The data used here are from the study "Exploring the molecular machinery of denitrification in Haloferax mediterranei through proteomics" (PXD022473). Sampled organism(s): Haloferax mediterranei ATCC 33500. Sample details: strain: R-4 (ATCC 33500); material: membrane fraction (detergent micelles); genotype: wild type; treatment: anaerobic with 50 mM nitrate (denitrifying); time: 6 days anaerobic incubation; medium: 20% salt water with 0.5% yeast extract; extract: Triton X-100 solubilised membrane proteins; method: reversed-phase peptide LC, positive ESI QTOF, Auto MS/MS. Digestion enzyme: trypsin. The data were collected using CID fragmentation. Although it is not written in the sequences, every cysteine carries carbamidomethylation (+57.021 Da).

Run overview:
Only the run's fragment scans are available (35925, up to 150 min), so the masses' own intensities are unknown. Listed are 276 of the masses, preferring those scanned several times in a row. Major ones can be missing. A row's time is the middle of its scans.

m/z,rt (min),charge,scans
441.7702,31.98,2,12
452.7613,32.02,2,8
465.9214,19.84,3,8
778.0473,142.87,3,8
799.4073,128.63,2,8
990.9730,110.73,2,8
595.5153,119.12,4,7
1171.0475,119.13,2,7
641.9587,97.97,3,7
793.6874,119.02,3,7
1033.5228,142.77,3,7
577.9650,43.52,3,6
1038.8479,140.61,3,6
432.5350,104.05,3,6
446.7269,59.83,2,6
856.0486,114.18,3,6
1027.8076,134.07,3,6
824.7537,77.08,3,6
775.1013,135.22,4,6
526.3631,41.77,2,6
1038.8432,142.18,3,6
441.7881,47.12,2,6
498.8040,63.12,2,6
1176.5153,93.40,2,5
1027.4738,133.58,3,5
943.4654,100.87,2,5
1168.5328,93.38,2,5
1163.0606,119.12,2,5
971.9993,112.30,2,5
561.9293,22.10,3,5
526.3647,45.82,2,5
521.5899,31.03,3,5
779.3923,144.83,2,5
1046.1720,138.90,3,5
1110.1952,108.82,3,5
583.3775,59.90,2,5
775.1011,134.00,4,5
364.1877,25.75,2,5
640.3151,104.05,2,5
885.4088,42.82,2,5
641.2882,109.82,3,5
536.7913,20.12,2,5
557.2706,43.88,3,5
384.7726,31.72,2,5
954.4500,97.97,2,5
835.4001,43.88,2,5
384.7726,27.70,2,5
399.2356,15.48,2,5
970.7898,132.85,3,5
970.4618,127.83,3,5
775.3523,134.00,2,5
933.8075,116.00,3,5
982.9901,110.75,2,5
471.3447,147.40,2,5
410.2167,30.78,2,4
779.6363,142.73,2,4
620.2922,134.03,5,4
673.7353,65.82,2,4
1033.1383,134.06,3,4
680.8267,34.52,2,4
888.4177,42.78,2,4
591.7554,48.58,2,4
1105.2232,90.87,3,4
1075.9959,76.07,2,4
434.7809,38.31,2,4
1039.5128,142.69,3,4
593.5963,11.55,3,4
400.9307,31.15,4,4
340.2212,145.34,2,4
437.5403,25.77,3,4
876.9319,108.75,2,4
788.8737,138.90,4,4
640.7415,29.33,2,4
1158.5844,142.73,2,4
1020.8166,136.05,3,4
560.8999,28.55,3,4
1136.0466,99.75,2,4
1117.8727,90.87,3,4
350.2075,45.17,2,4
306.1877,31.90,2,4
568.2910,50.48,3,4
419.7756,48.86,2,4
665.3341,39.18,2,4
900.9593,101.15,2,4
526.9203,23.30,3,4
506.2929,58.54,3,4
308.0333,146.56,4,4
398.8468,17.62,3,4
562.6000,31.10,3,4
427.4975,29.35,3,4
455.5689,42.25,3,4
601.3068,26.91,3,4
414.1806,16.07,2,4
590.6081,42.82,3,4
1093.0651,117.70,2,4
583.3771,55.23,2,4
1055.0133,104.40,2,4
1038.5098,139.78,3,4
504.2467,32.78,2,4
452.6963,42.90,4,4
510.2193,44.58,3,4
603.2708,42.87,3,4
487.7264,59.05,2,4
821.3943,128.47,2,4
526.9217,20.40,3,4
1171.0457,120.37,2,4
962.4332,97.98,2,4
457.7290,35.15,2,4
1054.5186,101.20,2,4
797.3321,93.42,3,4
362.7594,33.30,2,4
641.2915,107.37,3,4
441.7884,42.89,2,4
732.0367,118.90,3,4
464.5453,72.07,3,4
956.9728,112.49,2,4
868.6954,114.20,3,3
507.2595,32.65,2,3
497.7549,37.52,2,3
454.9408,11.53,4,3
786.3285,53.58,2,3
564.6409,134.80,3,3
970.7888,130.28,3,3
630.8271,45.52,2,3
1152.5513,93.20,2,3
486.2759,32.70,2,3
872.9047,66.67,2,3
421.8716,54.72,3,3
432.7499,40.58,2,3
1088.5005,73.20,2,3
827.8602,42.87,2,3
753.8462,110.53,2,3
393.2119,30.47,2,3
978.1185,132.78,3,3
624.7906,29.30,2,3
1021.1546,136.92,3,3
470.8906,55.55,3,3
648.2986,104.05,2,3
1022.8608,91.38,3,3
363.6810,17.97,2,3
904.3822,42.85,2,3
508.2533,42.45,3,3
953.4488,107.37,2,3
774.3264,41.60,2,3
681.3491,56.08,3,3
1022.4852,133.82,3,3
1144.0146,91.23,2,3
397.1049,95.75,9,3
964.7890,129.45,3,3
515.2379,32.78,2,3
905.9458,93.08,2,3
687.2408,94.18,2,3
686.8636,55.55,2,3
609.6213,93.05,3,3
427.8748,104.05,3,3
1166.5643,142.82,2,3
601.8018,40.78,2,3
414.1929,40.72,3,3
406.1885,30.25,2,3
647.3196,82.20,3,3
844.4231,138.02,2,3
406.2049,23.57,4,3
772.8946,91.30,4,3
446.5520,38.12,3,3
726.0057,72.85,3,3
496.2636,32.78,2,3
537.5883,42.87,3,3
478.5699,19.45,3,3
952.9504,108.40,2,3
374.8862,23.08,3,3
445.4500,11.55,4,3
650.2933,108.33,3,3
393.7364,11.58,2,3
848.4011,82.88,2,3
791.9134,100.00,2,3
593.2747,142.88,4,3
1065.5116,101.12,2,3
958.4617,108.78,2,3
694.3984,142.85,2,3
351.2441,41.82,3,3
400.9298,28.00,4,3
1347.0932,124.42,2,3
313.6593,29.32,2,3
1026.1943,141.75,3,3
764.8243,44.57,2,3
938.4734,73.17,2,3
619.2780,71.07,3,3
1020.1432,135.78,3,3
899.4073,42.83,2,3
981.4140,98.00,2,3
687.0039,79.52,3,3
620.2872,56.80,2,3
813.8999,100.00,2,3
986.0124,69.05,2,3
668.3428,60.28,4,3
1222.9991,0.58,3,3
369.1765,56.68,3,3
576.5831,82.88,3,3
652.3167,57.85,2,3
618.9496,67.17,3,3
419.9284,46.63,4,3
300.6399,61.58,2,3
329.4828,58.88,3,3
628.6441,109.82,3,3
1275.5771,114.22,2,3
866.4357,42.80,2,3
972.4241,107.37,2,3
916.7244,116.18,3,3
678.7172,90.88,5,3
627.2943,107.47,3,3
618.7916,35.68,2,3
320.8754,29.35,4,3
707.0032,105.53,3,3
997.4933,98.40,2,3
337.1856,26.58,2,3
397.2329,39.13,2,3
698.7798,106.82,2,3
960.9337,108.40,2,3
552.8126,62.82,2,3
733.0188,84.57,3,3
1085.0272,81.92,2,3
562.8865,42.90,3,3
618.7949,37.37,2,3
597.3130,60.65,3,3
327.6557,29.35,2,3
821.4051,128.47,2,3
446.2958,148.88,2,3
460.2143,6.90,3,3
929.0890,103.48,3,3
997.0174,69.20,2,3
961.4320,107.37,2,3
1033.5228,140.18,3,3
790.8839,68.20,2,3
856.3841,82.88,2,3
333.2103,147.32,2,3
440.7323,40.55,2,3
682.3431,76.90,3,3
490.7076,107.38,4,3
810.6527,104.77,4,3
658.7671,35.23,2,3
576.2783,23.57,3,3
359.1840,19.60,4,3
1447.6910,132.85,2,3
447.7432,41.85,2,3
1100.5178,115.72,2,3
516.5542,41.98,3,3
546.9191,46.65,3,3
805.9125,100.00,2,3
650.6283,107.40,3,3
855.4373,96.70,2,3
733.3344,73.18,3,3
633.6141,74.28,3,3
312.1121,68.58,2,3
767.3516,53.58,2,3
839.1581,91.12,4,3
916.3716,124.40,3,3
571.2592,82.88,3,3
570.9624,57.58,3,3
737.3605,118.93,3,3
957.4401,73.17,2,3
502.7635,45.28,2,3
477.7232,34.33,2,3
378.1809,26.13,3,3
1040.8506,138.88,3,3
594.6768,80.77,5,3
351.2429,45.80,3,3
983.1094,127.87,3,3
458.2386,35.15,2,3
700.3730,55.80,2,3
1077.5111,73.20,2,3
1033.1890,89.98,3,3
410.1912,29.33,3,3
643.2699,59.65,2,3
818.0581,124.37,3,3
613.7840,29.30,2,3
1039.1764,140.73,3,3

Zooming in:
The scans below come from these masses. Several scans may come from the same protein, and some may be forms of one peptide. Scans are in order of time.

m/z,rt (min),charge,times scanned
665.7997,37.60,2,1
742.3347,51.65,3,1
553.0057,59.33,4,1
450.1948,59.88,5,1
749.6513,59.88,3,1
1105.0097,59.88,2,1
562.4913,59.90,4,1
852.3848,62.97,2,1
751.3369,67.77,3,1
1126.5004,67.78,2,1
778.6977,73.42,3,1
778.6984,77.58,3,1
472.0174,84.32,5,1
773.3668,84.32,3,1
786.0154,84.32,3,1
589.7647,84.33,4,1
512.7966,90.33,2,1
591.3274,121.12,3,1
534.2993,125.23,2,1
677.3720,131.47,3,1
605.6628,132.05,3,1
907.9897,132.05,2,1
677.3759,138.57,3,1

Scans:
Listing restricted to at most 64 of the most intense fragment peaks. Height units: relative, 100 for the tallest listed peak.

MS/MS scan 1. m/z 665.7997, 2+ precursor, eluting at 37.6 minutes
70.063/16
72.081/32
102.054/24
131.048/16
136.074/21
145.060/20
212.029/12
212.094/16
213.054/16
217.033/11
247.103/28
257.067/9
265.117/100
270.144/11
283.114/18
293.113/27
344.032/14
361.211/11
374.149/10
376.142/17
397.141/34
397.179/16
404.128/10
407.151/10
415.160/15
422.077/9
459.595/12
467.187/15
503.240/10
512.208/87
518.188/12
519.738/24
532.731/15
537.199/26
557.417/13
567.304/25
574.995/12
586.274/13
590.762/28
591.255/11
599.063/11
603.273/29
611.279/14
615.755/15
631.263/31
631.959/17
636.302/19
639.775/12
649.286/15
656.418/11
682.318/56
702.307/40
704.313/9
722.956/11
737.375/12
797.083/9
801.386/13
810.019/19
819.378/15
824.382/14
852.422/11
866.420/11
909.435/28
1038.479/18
Proposed sequence: EYEGGIAVGSHDP
Conf.: very strong
Close rivals: none
From: proline dehydrogenase (yusM, I3R1E5)
Peak identities:
70.063 → imm(P)
72.081 → imm(V)
102.054 → a1
136.074 → imm(Y)
145.060 → GS internal
265.117 → a2
293.113 → b2
512.208 → y5
518.188 → b5-18
519.738 → y11^2+
611.279 → y6
631.263 → b6-18
649.286 → b6
682.318 → y7
702.307 → b7-18
801.386 → b8-18
819.378 → b8
852.422 → y9
909.435 → y10
1038.479 → y11

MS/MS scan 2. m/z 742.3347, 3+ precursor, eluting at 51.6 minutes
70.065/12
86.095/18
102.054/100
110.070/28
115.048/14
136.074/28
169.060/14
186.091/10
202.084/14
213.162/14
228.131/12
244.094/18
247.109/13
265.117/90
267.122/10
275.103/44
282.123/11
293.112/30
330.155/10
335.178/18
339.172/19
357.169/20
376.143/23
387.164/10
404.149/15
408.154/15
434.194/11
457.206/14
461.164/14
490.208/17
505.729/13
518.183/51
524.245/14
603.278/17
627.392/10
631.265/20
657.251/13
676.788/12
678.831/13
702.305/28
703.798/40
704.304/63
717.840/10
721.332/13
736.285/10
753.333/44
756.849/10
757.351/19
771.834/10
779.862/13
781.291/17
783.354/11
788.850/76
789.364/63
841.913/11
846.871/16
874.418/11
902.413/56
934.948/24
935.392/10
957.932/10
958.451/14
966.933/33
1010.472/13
Proposed sequence: EYEGGIAVGSHDPEM[Oxidation]IDYAR
Conf.: strong
Close rivals: none
From: proline dehydrogenase (yusM, I3R1E5)
Peak identities:
70.065 → imm(P)
86.095 → imm(L/I)
102.054 → a1
110.070 → imm(H)
115.048 → GG internal
136.074 → imm(Y)
228.131 → GGI internal
265.117 → a2
275.103 → b2-18
293.112 → b2
404.149 → b3-18
457.206 → y7^2+
461.164 → b4-18
505.729 → y8^2+
518.183 → b5-18
524.245 → y4
631.265 → b6-18
702.305 → b7-18
703.798 → y12^2+
704.304 → y12^2+ M+1
721.332 → y13-64^2+
753.333 → y13^2+
756.849 → y14-64^2+
788.850 → y14^2+
902.413 → y17^2+
957.932 → y18-18^2+
966.933 → y18^2+

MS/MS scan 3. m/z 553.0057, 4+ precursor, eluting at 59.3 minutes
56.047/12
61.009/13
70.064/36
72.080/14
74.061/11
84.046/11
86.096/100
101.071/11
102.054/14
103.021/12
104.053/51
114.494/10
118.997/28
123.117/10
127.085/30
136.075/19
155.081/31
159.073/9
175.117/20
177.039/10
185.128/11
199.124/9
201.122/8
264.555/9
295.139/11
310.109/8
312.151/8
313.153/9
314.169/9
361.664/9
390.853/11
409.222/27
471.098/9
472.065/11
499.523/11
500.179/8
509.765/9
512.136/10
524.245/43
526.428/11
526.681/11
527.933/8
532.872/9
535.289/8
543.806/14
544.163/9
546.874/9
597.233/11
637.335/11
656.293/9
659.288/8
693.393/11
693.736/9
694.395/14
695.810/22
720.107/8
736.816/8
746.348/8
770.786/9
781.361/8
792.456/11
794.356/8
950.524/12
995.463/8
Proposed sequence: EYEGGIAVGSHDPEMIDYAR
Conf.: strong
Close rivals: none
From: proline dehydrogenase (yusM, I3R1E5)
Peak identities:
70.064 → imm(P)
72.080 → imm(V)
84.046 → imm(E-18)
86.096 → imm(L/I)
102.054 → a1
104.053 → imm(M)
136.075 → imm(Y)
175.117 → y1
409.222 → y3
524.245 → y4
637.335 → y5
695.810 → y12^2+

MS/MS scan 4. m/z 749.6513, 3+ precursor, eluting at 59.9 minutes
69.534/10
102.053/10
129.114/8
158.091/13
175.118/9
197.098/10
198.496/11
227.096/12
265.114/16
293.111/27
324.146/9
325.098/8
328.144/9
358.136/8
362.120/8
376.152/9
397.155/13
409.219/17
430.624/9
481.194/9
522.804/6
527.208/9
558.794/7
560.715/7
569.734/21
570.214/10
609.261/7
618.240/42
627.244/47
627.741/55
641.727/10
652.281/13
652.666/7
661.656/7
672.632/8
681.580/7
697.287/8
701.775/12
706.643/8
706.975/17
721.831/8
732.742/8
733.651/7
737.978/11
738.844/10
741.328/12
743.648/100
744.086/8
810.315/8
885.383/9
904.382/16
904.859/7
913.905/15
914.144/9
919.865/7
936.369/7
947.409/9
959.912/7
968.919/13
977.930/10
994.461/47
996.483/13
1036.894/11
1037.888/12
Proposed sequence: none found

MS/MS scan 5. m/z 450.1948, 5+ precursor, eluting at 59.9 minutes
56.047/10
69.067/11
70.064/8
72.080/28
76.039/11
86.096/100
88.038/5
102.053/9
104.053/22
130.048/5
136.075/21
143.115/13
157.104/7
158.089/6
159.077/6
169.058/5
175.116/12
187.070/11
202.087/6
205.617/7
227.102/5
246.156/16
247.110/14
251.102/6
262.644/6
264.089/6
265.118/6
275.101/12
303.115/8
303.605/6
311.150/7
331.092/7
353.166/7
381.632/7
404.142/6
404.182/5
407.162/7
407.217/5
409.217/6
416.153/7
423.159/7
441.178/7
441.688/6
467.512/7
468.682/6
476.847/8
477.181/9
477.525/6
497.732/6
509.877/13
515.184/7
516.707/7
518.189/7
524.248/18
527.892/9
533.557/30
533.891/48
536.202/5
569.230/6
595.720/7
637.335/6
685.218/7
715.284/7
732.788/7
Proposed sequence: EYEGGIAVGSHDPEMIDYAR and a potassium ion in place of a proton (+37.956 Da), position not fixed by the fragments
Conf.: weak
Close rivals: none
From: proline dehydrogenase (yusM, I3R1E5), if the peptide is right
Peak identities:
70.064 → imm(P)
72.080 → imm(V)
86.096 → imm(L/I)
88.038 → imm(D)
102.053 → a1
104.053 → imm(M)
136.075 → imm(Y)
158.089 → y1-17
159.077 → EG-28 internal
169.058 → EG-18 internal
175.116 → y1
187.070 → EG internal
246.156 → y2
265.118 → a2
275.101 → b2-18
404.142 → b3-18
409.217 → y3
476.847 → y12^3+
477.181 → y12^3+ M+1
509.877 → y13^3+
516.707 → y8^2+
518.189 → b5-18
524.248 → y4
533.557 → y14^3+
533.891 → y14^3+ M+1
536.202 → b5
637.335 → y5

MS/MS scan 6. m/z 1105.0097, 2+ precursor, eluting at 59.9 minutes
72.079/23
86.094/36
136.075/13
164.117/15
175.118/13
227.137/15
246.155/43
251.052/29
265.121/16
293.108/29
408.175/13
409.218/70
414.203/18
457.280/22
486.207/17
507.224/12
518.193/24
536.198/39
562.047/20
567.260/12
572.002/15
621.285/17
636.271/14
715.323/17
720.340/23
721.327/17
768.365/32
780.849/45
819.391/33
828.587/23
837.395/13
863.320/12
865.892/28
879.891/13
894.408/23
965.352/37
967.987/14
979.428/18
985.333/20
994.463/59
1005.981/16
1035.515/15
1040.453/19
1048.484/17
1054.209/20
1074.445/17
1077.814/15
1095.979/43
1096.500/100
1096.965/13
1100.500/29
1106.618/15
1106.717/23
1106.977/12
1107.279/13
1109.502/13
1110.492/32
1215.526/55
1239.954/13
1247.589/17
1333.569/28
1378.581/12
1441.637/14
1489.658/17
Relative to scan 2, the neutral mass is about 15.98 Da lighter. The peaks in common include scan 2's b2. Shifted by that mass, divided by the ion's charge: scan 2's y14^2+ to 780.849, y17^2+ to 894.408.
Proposed sequence: EYEGGIAVGSHDPEMIDYAR
Conf.: strong
Close rivals: none
From: proline dehydrogenase (yusM, I3R1E5)
Peak identities:
72.079 → imm(V)
86.094 → imm(L/I)
136.075 → imm(Y)
175.118 → y1
246.155 → y2
265.121 → a2
293.108 → b2
409.218 → y3
507.224 → y4-17
518.193 → b5-18
536.198 → b5
721.327 → b14^2+
768.365 → y6
780.849 → y14^2+
819.391 → b8
837.395 → y15^2+
894.408 → y17^2+
994.463 → y8
1095.979 → precursor-18^2+
1096.500 → precursor-17^2+
1100.500 → b11
1109.502 → y9
1215.526 → b12
1333.569 → y11
1441.637 → b14
1489.658 → y13

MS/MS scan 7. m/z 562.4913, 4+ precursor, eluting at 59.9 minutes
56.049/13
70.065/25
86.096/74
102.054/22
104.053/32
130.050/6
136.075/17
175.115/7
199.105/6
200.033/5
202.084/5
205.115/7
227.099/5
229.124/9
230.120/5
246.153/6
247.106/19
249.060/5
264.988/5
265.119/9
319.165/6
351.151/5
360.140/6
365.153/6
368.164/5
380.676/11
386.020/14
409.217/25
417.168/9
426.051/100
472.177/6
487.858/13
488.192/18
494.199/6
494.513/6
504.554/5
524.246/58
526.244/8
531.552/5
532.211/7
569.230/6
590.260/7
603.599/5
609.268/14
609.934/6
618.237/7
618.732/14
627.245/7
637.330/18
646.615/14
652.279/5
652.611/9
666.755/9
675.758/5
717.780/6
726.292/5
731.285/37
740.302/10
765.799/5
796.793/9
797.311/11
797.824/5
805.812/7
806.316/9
Against scan 6, this peptide measures about 37.93 Da heavier. The peaks in common include scan 6's y2 and y3. Shifted by that mass, divided by the ion's charge: scan 6's b14^2+ to 740.302.
Proposed sequence: EYEGGIAVGSHDPEMIDYAR, carrying a calcium ion in place of two protons (+37.947 Da) at an undetermined site
Conf.: strong
Close rivals: none
From: proline dehydrogenase (yusM, I3R1E5)
Peak identities:
70.065 → imm(P)
86.096 → imm(L/I)
102.054 → a1
104.053 → imm(M)
136.075 → imm(Y)
205.115 → y3^2+
246.153 → y2
265.119 → a2
319.165 → y5^2+
409.217 → y3
524.246 → y4
590.260 → y16^3+
609.268 → y17^3+
618.237 → b12-18^2+
627.245 → b12^2+
637.330 → y5
652.279 → y18^3+
652.611 → y18^3+ M+1
666.755 → b13-18^2+
675.758 → b13^2+
731.285 → b14-18^2+
740.302 → b14^2+
796.793 → b15-18^2+
805.812 → b15^2+
806.316 → b15^2+ M+1

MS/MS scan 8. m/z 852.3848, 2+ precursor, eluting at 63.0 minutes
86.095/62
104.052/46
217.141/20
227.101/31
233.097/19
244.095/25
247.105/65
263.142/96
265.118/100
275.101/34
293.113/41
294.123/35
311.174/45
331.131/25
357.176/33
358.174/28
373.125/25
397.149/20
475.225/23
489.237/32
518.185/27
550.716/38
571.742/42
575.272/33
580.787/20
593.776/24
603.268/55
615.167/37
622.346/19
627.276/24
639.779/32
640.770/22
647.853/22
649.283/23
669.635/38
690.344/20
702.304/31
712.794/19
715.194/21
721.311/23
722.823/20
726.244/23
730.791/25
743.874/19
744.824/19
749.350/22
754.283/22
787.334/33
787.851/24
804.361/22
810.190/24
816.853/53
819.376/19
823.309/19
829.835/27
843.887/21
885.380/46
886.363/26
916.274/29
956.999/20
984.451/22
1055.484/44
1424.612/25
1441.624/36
Relative to scan 1, this peptide measures about 373.17 Da heavier. Shared peaks include scan 1's b2 and b6. Shifted by that mass: scan 1's y5 to 885.380 (y8 here), y6 to 984.451 (y9 here), y7 to 1055.484 (y10 here).
Proposed sequence: EYEGGIAVGSHDPEMI
Conf.: strong
Close rivals: none
From: proline dehydrogenase (yusM, I3R1E5)
Peak identities:
86.095 → imm(L/I)
104.052 → imm(M)
263.142 → y2
265.118 → a2
275.101 → b2-18
293.113 → b2
357.176 → EGGI internal
397.149 → GSHD internal
489.237 → y4
518.185 → b5-18
649.283 → b6
702.304 → b7-18
721.311 → b14^2+
787.851 → y15^2+
885.380 → y8
984.451 → y9
1055.484 → y10
1441.624 → b14

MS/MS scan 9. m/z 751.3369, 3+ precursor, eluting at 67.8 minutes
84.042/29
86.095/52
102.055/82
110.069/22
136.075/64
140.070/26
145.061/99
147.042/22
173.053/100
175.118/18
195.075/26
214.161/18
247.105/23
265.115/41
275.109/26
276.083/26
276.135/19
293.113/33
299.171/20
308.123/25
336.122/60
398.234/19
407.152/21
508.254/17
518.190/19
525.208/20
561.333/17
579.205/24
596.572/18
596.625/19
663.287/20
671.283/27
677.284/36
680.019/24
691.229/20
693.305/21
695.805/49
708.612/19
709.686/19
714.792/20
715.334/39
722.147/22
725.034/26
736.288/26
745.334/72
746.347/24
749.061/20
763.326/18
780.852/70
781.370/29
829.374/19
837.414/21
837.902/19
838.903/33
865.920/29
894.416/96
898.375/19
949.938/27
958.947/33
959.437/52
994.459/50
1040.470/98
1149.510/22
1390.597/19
Against scan 6, this peptide measures about 42.98 Da heavier. Shared peaks include that scan's y1, y8, y14^2+, y15^2+ and y17^2+.
Proposed sequence: [Carbamyl]-EYEGGIAVGSHDPEMIDYAR
Conf.: strong
Close rivals: none
From: proline dehydrogenase (yusM, I3R1E5)
Peak identities:
86.095 → imm(L/I)
102.055 → imm(E)
110.069 → imm(H)
136.075 → imm(Y)
145.061 → a1
173.053 → b1
175.118 → y1
265.115 → YE-28 internal
293.113 → YE internal
299.171 → GGIA internal
308.123 → a2
336.122 → b2
407.152 → YEGG internal
579.205 → b5
695.805 → y12^2+
745.334 → y13^2+
763.326 → b7
780.852 → y14^2+
837.414 → y15^2+
865.920 → y16^2+
894.416 → y17^2+
949.938 → y18-18^2+
958.947 → y18^2+
994.459 → y8
1040.470 → y19^2+
1390.597 → y12

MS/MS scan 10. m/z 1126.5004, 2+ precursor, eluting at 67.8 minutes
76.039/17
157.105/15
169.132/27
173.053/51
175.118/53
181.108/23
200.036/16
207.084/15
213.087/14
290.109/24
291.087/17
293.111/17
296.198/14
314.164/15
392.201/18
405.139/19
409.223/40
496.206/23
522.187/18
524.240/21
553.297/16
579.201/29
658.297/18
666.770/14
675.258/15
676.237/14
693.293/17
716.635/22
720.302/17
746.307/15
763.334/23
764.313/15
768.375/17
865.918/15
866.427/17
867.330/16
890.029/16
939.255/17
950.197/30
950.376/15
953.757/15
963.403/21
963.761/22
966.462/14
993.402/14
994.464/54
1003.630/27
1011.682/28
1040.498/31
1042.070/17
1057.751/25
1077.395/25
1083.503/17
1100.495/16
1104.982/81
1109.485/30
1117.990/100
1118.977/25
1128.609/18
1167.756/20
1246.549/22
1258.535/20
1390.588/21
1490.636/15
Same neutral mass as scan 9, in a different charge state and at about the same time. Shared peaks include scan 9's b1, b5, b7, y1, y8, y12 and y16^2+.
Proposed sequence: [Carbamyl]-EYEGGIAVGSHDPEMIDYAR
Conf.: strong
Close rivals: none
From: proline dehydrogenase (yusM, I3R1E5)
Peak identities:
173.053 → b1
175.118 → y1
409.223 → y3
522.187 → b4
524.240 → y4
579.201 → b5
658.297 → y11-18^2+
763.334 → b7
768.375 → y6
865.918 → y16^2+
866.427 → y16^2+ M+1
994.464 → y8
1109.485 → y9
1117.990 → precursor-17^2+
1246.549 → y10
1258.535 → b12
1390.588 → y12

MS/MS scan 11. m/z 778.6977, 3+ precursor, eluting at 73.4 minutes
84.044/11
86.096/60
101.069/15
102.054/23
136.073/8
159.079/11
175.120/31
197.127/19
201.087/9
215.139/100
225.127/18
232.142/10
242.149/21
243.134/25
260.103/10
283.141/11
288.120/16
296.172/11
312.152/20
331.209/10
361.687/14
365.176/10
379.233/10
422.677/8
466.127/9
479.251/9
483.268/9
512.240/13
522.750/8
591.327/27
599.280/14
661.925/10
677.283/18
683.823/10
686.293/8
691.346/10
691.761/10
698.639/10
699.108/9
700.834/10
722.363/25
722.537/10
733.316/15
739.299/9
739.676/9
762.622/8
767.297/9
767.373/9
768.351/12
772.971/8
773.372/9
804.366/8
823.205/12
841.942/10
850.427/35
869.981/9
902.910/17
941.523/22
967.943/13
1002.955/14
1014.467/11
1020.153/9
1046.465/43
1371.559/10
Proposed sequence: ELSAEYDRDYEIQMLM[Oxidation]GVR
Conf.: very strong
Close rivals: none
From: proline dehydrogenase (yusM, I3R1E5)
Peak identities:
84.044 → imm(E-18)
86.096 → imm(L/I)
101.069 → imm(Q)
102.054 → a1
136.073 → imm(Y)
175.120 → y1
201.087 → AE internal
215.139 → a2
225.127 → b2-18
242.149 → IQ internal
243.134 → b2
288.120 → SAE internal
296.172 → y5^2+
312.152 → b3-18
331.209 → y3
361.687 → y6^2+
512.240 → b5-18
591.327 → y5
677.283 → b11-18^2+
686.293 → b11^2+
722.363 → y6
850.427 → y7
902.910 → y14^2+
1002.955 → y16^2+
1046.465 → y17^2+
1371.559 → b11

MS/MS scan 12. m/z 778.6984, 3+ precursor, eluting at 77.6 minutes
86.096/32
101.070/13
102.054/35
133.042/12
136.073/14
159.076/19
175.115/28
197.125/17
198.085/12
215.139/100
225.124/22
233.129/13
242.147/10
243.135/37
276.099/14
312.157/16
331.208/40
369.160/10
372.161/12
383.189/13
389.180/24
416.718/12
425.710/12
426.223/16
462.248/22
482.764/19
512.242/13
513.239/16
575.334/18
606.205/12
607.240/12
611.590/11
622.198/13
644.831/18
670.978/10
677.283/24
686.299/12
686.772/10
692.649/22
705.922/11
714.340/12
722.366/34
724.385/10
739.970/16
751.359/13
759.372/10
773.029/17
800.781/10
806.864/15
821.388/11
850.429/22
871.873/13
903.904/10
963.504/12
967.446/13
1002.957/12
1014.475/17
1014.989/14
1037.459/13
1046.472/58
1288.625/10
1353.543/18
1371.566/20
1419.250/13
The same precursor as scan 11, but 4 min later. A modification may sit on another residue here, which would move the fragments between the two sites. The peaks in common include that scan's b2, b11, b11^2+, y3, y6, y7, y16^2+ and y17^2+.
Proposed sequence: ELSAEYDRDYEIQM[Oxidation]LMGVR
Conf.: very strong
Close rivals: none
From: proline dehydrogenase (yusM, I3R1E5)
Peak identities:
86.096 → imm(L/I)
101.070 → imm(Q)
102.054 → a1
159.076 → SA internal
215.139 → a2
225.124 → b2-18
242.147 → IQ internal
243.135 → b2
276.099 → QM[Oxidation] internal
312.157 → b3-18
331.208 → y3
383.189 → b4-18
425.710 → y7^2+
462.248 → y4
512.242 → b5-18
575.334 → y5
677.283 → b11-18^2+
686.299 → b11^2+
722.366 → y6
773.029 → precursor-17^3+
806.864 → b13^2+
821.388 → y13^2+
850.429 → y7
871.873 → b14-17^2+
963.504 → y8
967.446 → y15^2+
1002.957 → y16^2+
1014.475 → y17-64^2+
1037.459 → y17-18^2+
1046.472 → y17^2+
1353.543 → b11-18
1371.566 → b11

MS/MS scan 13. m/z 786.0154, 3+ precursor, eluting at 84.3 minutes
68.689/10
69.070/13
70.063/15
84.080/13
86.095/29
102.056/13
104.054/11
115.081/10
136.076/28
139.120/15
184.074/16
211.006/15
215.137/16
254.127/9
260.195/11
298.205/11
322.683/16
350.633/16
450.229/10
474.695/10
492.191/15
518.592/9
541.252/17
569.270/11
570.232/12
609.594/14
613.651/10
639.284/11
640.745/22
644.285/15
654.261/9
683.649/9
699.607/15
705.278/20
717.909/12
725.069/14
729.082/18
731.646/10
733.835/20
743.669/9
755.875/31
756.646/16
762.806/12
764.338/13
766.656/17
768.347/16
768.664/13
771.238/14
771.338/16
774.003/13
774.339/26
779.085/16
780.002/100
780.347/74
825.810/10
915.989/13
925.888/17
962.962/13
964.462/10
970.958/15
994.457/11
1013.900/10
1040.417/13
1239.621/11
Proposed sequence: no confident match

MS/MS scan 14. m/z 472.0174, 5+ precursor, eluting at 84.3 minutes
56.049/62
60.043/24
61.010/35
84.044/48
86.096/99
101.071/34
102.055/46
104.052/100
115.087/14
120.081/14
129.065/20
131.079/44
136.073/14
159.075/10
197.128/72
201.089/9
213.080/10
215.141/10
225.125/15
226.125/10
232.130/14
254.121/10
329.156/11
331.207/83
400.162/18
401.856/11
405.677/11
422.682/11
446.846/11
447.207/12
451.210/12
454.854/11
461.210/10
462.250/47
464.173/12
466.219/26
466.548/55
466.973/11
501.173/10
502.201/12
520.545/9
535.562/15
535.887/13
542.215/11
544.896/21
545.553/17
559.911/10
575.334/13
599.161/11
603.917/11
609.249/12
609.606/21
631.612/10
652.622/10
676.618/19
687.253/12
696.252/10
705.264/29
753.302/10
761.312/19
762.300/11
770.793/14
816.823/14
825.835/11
Proposed sequence: ELSAEYDRDYEIQMLMGVR + a potassium ion in place of a proton (+37.956 Da) (site open)
Conf.: weak
Close rivals: none
From: proline dehydrogenase (yusM, I3R1E5), if the peptide is right
Peak identities:
60.043 → imm(S)
84.044 → imm(E-18)
86.096 → imm(L/I)
101.071 → imm(Q)
102.055 → a1
104.052 → imm(M)
136.073 → imm(Y)
215.141 → a2
225.125 → b2-18
331.207 → y3
462.250 → y4
575.334 → y5
609.606 → y14^3+
652.622 → y15^3+
696.252 → b11-18^2+
705.264 → b11^2+
753.302 → b12-17^2+
816.823 → b13-18^2+
825.835 → b13^2+

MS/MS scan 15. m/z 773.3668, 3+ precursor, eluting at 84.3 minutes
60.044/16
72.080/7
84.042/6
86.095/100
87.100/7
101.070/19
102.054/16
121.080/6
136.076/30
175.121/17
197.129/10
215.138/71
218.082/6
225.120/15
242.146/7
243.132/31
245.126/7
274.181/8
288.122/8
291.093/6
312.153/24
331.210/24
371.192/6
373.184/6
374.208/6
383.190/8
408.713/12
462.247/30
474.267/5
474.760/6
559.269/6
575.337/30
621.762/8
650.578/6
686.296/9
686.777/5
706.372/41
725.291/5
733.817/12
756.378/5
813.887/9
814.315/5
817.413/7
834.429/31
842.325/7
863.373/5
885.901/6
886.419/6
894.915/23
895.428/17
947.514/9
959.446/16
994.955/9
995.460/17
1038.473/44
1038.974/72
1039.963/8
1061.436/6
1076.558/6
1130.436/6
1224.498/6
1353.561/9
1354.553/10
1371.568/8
Relative to scan 11, the neutral mass is about 15.99 Da lighter. Recurring here: that scan's b2, b11, b11^2+, y1 and y3. Moved by the same mass, divided by the ion's charge: that scan's y5 to 575.337, y6 to 706.372, y7 to 834.429, y14^2+ to 894.915, y16^2+ to 994.955.
Proposed sequence: ELSAEYDRDYEIQMLMGVR
Conf.: very strong
Close rivals: none
From: proline dehydrogenase (yusM, I3R1E5)
Peak identities:
60.044 → imm(S)
72.080 → imm(V)
86.095 → imm(L/I)
87.100 → imm(L/I) M+1
101.070 → imm(Q)
102.054 → a1
136.076 → imm(Y)
175.121 → y1
215.138 → a2
225.120 → b2-18
243.132 → b2
312.153 → b3-18
331.210 → y3
371.192 → EIQ internal
383.190 → b4-18
462.247 → y4
474.267 → y8^2+
575.337 → y5
621.762 → b10^2+
686.296 → b11^2+
706.372 → y6
733.817 → b12-18^2+
817.413 → y7-17
834.429 → y7
863.373 → b14-18^2+
886.419 → y14-17^2+
894.915 → y14^2+
947.514 → y8
959.446 → y15^2+
994.955 → y16^2+
995.460 → y16^2+ M+1
1038.473 → y17^2+
1038.974 → y17^2+ M+1
1061.436 → b9-18
1076.558 → y9
1224.498 → b10-18
1353.561 → b11-18
1354.553 → b11-17
1371.568 → b11

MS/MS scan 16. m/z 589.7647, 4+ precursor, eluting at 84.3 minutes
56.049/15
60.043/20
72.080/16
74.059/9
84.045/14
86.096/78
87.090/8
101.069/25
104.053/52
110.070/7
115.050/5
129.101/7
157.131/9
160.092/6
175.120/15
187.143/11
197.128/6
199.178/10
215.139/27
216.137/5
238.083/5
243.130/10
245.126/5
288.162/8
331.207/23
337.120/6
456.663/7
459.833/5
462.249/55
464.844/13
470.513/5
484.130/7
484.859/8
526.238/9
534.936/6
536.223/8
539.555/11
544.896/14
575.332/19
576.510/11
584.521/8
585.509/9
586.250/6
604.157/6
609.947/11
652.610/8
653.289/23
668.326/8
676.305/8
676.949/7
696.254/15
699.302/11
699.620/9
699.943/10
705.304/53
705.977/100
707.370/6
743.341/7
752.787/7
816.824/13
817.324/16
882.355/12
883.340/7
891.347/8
Proposed sequence: ELSAEYDRDYEIQMLMGVR, carrying a potassium ion in place of a proton (+37.956 Da) at an undetermined site
Conf.: weak
Close rivals: none
From: proline dehydrogenase (yusM, I3R1E5), if the peptide is right
Peak identities:
60.043 → imm(S)
72.080 → imm(V)
84.045 → imm(E-18)
86.096 → imm(L/I)
101.069 → imm(Q)
104.053 → imm(M)
175.120 → y1
215.139 → a2
243.130 → b2
331.207 → y3
462.249 → y4
575.332 → y5
585.509 → precursor-17^4+
652.610 → y15^3+
676.305 → y16^3+
696.254 → b11-18^2+
705.304 → y17^3+
752.787 → b12-18^2+
816.824 → b13-18^2+
817.324 → b13-17^2+
882.355 → b14-18^2+
891.347 → b14^2+

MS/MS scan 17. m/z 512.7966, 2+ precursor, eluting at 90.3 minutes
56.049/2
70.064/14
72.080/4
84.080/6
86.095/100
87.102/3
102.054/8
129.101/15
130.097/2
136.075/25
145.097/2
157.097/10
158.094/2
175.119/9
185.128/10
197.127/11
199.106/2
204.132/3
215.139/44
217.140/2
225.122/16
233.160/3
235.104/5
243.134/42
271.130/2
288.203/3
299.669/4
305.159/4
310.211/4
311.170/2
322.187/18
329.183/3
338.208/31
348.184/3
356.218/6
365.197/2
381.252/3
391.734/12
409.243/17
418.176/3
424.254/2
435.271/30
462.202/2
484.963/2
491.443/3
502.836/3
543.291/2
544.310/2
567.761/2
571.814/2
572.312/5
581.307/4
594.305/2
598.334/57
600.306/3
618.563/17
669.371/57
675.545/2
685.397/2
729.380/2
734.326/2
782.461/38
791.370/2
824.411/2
Proposed sequence: ELLAYLFR
Conf.: very strong
Close rivals: none
From: proline dehydrogenase (yusM, I3R1E5)
Peak identities:
86.095 → imm(L/I)
102.054 → a1
136.075 → imm(Y)
158.094 → y1-17
175.119 → y1
185.128 → LA internal
215.139 → a2
225.122 → b2-18
243.134 → b2
299.669 → y4^2+
305.159 → y2-17
322.187 → y2
338.208 → b3-18
356.218 → b3
391.734 → y6^2+
409.243 → b4-18
435.271 → y3
572.312 → b5-18
581.307 → y4-17
598.334 → y4
669.371 → y5
685.397 → b6-18
782.461 → y6

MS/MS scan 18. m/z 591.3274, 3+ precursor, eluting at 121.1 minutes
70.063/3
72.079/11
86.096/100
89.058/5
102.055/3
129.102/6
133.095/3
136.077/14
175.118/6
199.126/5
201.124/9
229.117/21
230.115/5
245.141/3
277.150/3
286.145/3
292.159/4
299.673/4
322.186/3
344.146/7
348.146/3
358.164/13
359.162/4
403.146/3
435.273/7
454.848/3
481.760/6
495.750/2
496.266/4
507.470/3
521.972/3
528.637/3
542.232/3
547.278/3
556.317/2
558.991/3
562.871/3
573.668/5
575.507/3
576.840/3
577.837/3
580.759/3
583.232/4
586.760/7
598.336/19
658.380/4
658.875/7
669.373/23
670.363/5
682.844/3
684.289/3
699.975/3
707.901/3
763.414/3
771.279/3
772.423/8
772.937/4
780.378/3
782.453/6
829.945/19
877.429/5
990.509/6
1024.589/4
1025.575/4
Relative to scan 17, this peptide measures about 747.38 Da heavier. Recurring here: that scan's y1, y2, y3, y4, y4^2+, y5 and y6. Shifted by that mass: that scan's b2 to 990.509 (b8 here).
Proposed sequence: IDEVYKELLAYLFR
Conf.: very strong
Close rivals: none
From: proline dehydrogenase (yusM, I3R1E5)
Peak identities:
72.079 → imm(V)
86.096 → imm(L/I)
102.055 → imm(E)
136.077 → imm(Y)
175.118 → y1
201.124 → a2
229.117 → b2
299.673 → y4^2+
322.186 → y2
344.146 → DEV internal
358.164 → b3
435.273 → y3
576.840 → y9^2+
598.336 → y4
658.380 → y10^2+
669.373 → y5
707.901 → y11^2+
763.414 → y12-18^2+
772.423 → y12^2+
782.453 → y6
829.945 → y13^2+
877.429 → b7
990.509 → b8
1024.589 → y8

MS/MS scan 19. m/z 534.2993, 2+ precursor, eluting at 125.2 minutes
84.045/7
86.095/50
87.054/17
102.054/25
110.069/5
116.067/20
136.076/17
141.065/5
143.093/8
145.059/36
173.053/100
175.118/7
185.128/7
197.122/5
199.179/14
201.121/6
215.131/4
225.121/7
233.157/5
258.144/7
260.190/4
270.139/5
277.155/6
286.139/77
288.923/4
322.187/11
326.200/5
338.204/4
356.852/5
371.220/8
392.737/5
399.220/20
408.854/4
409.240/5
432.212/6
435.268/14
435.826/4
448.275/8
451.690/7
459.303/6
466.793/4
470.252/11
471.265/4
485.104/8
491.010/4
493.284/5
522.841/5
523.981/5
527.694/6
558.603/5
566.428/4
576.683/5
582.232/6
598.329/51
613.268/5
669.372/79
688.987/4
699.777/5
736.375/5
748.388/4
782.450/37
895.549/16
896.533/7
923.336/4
Relative to scan 17, this peptide measures about 43.01 Da heavier. The peaks in common include scan 17's y1, y2, y3, y4, y5 and y6. Moved by the same mass: scan 17's b2 to 286.139, b3 to 399.220.
Proposed sequence: [Carbamyl]-ELLAYLFR
Conf.: strong
Close rivals: none
From: proline dehydrogenase (yusM, I3R1E5)
Peak identities:
84.045 → imm(E-18)
86.095 → imm(L/I)
102.054 → imm(E)
136.076 → imm(Y)
145.059 → a1
173.053 → b1
175.118 → y1
185.128 → LA internal
258.144 → a2
277.155 → YL internal
286.139 → b2
322.187 → y2
371.220 → a3
399.220 → b3
435.268 → y3
448.275 → y7^2+
470.252 → b4
598.329 → y4
669.372 → y5
782.450 → y6
895.549 → y7

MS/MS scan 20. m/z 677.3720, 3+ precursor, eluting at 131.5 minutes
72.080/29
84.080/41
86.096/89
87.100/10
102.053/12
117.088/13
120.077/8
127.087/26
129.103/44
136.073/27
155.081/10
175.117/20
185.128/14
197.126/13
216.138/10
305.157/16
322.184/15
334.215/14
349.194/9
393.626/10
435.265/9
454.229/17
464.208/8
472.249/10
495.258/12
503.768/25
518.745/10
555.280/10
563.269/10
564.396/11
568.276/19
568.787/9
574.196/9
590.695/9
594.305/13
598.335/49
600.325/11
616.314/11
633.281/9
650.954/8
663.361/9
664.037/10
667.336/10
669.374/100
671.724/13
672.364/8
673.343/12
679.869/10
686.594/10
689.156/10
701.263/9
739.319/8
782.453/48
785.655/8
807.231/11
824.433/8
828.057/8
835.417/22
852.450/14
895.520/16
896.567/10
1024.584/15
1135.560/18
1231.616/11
Compared with scan 19, this peptide measures about 962.51 Da heavier. The peaks in common include that scan's y1, y2, y3, y4, y5 and y6. Moved by the same mass: scan 19's b1 to 1135.560 (b9 here).
Proposed sequence: SKIDEVYK[Carbamyl]ELLAYLFR
Conf.: strong
Close rivals: none
From: proline dehydrogenase (yusM, I3R1E5)
Peak identities:
72.080 → imm(V)
84.080 → imm(K-17)
86.096 → imm(L/I)
87.100 → imm(L/I) M+1
136.073 → imm(Y)
175.117 → y1
185.128 → LA internal
216.138 → b2
305.157 → y2-17
322.184 → y2
435.265 → y3
495.258 → b8-17^2+
503.768 → b8^2+
555.280 → b5-18
568.276 → b9^2+
598.335 → y4
616.314 → b10-17^2+
669.374 → y5
672.364 → b6
679.869 → y10^2+
782.453 → y6
835.417 → b7
1024.584 → y8
1135.560 → b9
1231.616 → b10-17

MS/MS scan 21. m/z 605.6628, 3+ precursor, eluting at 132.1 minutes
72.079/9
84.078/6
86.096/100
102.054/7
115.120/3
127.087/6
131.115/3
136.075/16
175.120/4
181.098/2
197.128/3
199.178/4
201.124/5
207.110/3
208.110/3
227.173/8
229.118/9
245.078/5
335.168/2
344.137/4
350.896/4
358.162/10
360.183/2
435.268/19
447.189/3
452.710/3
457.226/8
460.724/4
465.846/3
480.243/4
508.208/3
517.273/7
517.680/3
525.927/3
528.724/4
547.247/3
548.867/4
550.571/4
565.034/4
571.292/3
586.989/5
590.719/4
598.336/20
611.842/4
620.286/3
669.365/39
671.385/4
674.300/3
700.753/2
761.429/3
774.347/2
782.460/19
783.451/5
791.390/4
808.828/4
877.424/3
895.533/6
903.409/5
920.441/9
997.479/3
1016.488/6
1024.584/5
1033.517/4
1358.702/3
Against scan 18, this peptide measures about 43.01 Da heavier. Recurring here: that scan's b2, b3, y1, y3, y4, y5, y6 and y8. Shifted by that mass: scan 18's b7 to 920.441, b8 to 1033.517.
Proposed sequence: IDEVYK[Carbamyl]ELLAYLFR
Conf.: strong
Close rivals: none
From: proline dehydrogenase (yusM, I3R1E5)
Peak identities:
72.079 → imm(V)
86.096 → imm(L/I)
102.054 → imm(E)
136.075 → imm(Y)
175.120 → y1
201.124 → a2
227.173 → LL internal
229.118 → b2
245.078 → DE internal
335.168 → YK[Carbamyl] internal
358.162 → b3
435.268 → y3
457.226 → b4
460.724 → b7^2+
517.273 → b8^2+
598.336 → y4
620.286 → b5
669.365 → y5
782.460 → y6
791.390 → b6
895.533 → y7
903.409 → b7-17
920.441 → b7
1016.488 → b8-17
1024.584 → y8
1033.517 → b8

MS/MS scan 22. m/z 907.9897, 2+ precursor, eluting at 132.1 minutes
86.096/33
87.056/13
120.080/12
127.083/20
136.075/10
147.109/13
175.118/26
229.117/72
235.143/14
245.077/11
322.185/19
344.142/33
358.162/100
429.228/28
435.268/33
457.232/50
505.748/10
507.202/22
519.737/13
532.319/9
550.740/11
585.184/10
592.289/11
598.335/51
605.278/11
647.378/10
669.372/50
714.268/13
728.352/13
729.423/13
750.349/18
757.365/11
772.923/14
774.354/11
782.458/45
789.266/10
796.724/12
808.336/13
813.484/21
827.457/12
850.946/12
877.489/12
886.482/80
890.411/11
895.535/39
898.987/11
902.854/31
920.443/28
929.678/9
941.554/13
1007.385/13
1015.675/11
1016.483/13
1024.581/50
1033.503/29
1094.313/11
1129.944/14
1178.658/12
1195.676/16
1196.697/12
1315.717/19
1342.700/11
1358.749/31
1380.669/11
The same neutral mass as scan 21, in a different charge state and at about the same time. Shared peaks include that scan's b8, y1, y3, y4, y5, y6, y7 and y8.
Proposed sequence: IDEVYK[Carbamyl]ELLAYLFR
Conf.: strong
Close rivals: none
From: proline dehydrogenase (yusM, I3R1E5)
Peak identities:
86.096 → imm(L/I)
120.080 → imm(F)
136.075 → imm(Y)
175.118 → y1
229.117 → b2
245.077 → DE internal
322.185 → y2
358.162 → b3
435.268 → y3
457.232 → b4
598.335 → y4
669.372 → y5
729.423 → y11^2+
774.354 → b6-17
782.458 → y6
895.535 → y7
898.987 → precursor-18^2+
920.443 → b7
1016.483 → b8-17
1024.581 → y8
1033.503 → b8
1178.658 → y9-17
1195.676 → y9
1358.749 → y10

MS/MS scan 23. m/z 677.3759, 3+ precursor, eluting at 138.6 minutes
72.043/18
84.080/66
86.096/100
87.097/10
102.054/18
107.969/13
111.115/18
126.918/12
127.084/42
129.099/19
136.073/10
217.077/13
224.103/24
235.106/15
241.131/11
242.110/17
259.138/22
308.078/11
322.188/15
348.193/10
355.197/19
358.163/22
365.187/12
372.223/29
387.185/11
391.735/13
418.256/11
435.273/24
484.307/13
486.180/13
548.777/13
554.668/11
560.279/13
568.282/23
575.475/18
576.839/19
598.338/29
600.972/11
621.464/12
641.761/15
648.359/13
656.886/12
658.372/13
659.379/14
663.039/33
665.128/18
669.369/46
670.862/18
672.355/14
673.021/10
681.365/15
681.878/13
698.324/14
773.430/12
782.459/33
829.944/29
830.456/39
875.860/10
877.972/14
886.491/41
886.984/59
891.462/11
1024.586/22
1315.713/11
The same precursor as scan 20, but 7 min later. A modification may sit on another residue here, which would move the fragments between the two sites. The peaks in common include scan 20's b9^2+, y2, y3, y4, y5, y6 and y8.
Proposed sequence: SK[Carbamyl]IDEVYKELLAYLFR
Conf.: moderate
Close rivals: [Carbamyl]-SKIDEVYKELLAYLFR (very weak)
From: proline dehydrogenase (yusM, I3R1E5)
Peak identities, assuming the first:
84.080 → imm(K-17)
86.096 → imm(L/I)
102.054 → imm(E)
136.073 → imm(Y)
235.106 → AY internal
241.131 → b2-18
242.110 → b2-17
259.138 → b2
322.188 → y2
348.193 → LAY internal
355.197 → b3-17
358.163 → IDE internal
372.223 → b3
391.735 → y6^2+
435.273 → y3
568.282 → b9^2+
576.839 → y9^2+
598.338 → y4
648.359 → y15^3+
658.372 → y10^2+
669.369 → y5
672.355 → b11-18^2+
681.365 → b11^2+
698.324 → b6-17
782.459 → y6
829.944 → y13^2+
877.972 → y14-17^2+
886.491 → y14^2+
1024.586 → y8

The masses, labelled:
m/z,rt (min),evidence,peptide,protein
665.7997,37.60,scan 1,EYEGGIAVGSHDP,yusM
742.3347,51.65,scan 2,EYEGGIAVGSHDPEM[Oxidation]IDYAR,yusM
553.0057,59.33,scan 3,EYEGGIAVGSHDPEMIDYAR,yusM
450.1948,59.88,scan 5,"EYEGGIAVGSHDPEMIDYAR and a potassium ion in place of a proton (+37.956 Da), position not fixed by the fragments (only a guess)","yusM, if the peptide is right"
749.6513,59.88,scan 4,unlabelled,-
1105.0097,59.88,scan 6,EYEGGIAVGSHDPEMIDYAR,yusM
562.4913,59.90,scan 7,"EYEGGIAVGSHDPEMIDYAR plus a calcium ion in place of two protons (+37.947 Da), site not determined",yusM
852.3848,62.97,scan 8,EYEGGIAVGSHDPEMI,yusM
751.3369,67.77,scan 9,[Carbamyl]-EYEGGIAVGSHDPEMIDYAR,yusM
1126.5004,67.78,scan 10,[Carbamyl]-EYEGGIAVGSHDPEMIDYAR,yusM
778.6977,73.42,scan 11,ELSAEYDRDYEIQMLM[Oxidation]GVR,yusM
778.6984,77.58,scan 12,ELSAEYDRDYEIQM[Oxidation]LMGVR,yusM
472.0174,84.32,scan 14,ELSAEYDRDYEIQMLMGVR with a potassium ion in place of a proton (+37.956 Da); the site is not settled (only a guess),"yusM, if the peptide is right"
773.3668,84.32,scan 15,ELSAEYDRDYEIQMLMGVR,yusM
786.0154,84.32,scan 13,unlabelled,-
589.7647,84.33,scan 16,"ELSAEYDRDYEIQMLMGVR, carrying a potassium ion in place of a proton (+37.956 Da) at an undetermined site (only a guess)","yusM, if the peptide is right"
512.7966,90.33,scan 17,ELLAYLFR,yusM
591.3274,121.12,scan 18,IDEVYKELLAYLFR,yusM
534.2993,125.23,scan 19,[Carbamyl]-ELLAYLFR,yusM
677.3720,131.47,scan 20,SKIDEVYK[Carbamyl]ELLAYLFR,yusM
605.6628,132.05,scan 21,IDEVYK[Carbamyl]ELLAYLFR,yusM
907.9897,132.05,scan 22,IDEVYK[Carbamyl]ELLAYLFR,yusM
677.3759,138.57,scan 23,SK[Carbamyl]IDEVYKELLAYLFR (site uncertain),yusM

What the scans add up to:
- Scans 1, 2, 3, 6, 7, 8, 9, 10, 11, 12, 15, 17, 18, 19, 20, 21, 22 and 23: 7 peptides of proline dehydrogenase (yusM, I3R1E5). These scans cover residues 176-230 of its 279 residues. Scans 5, 14 and 16 may belong here too.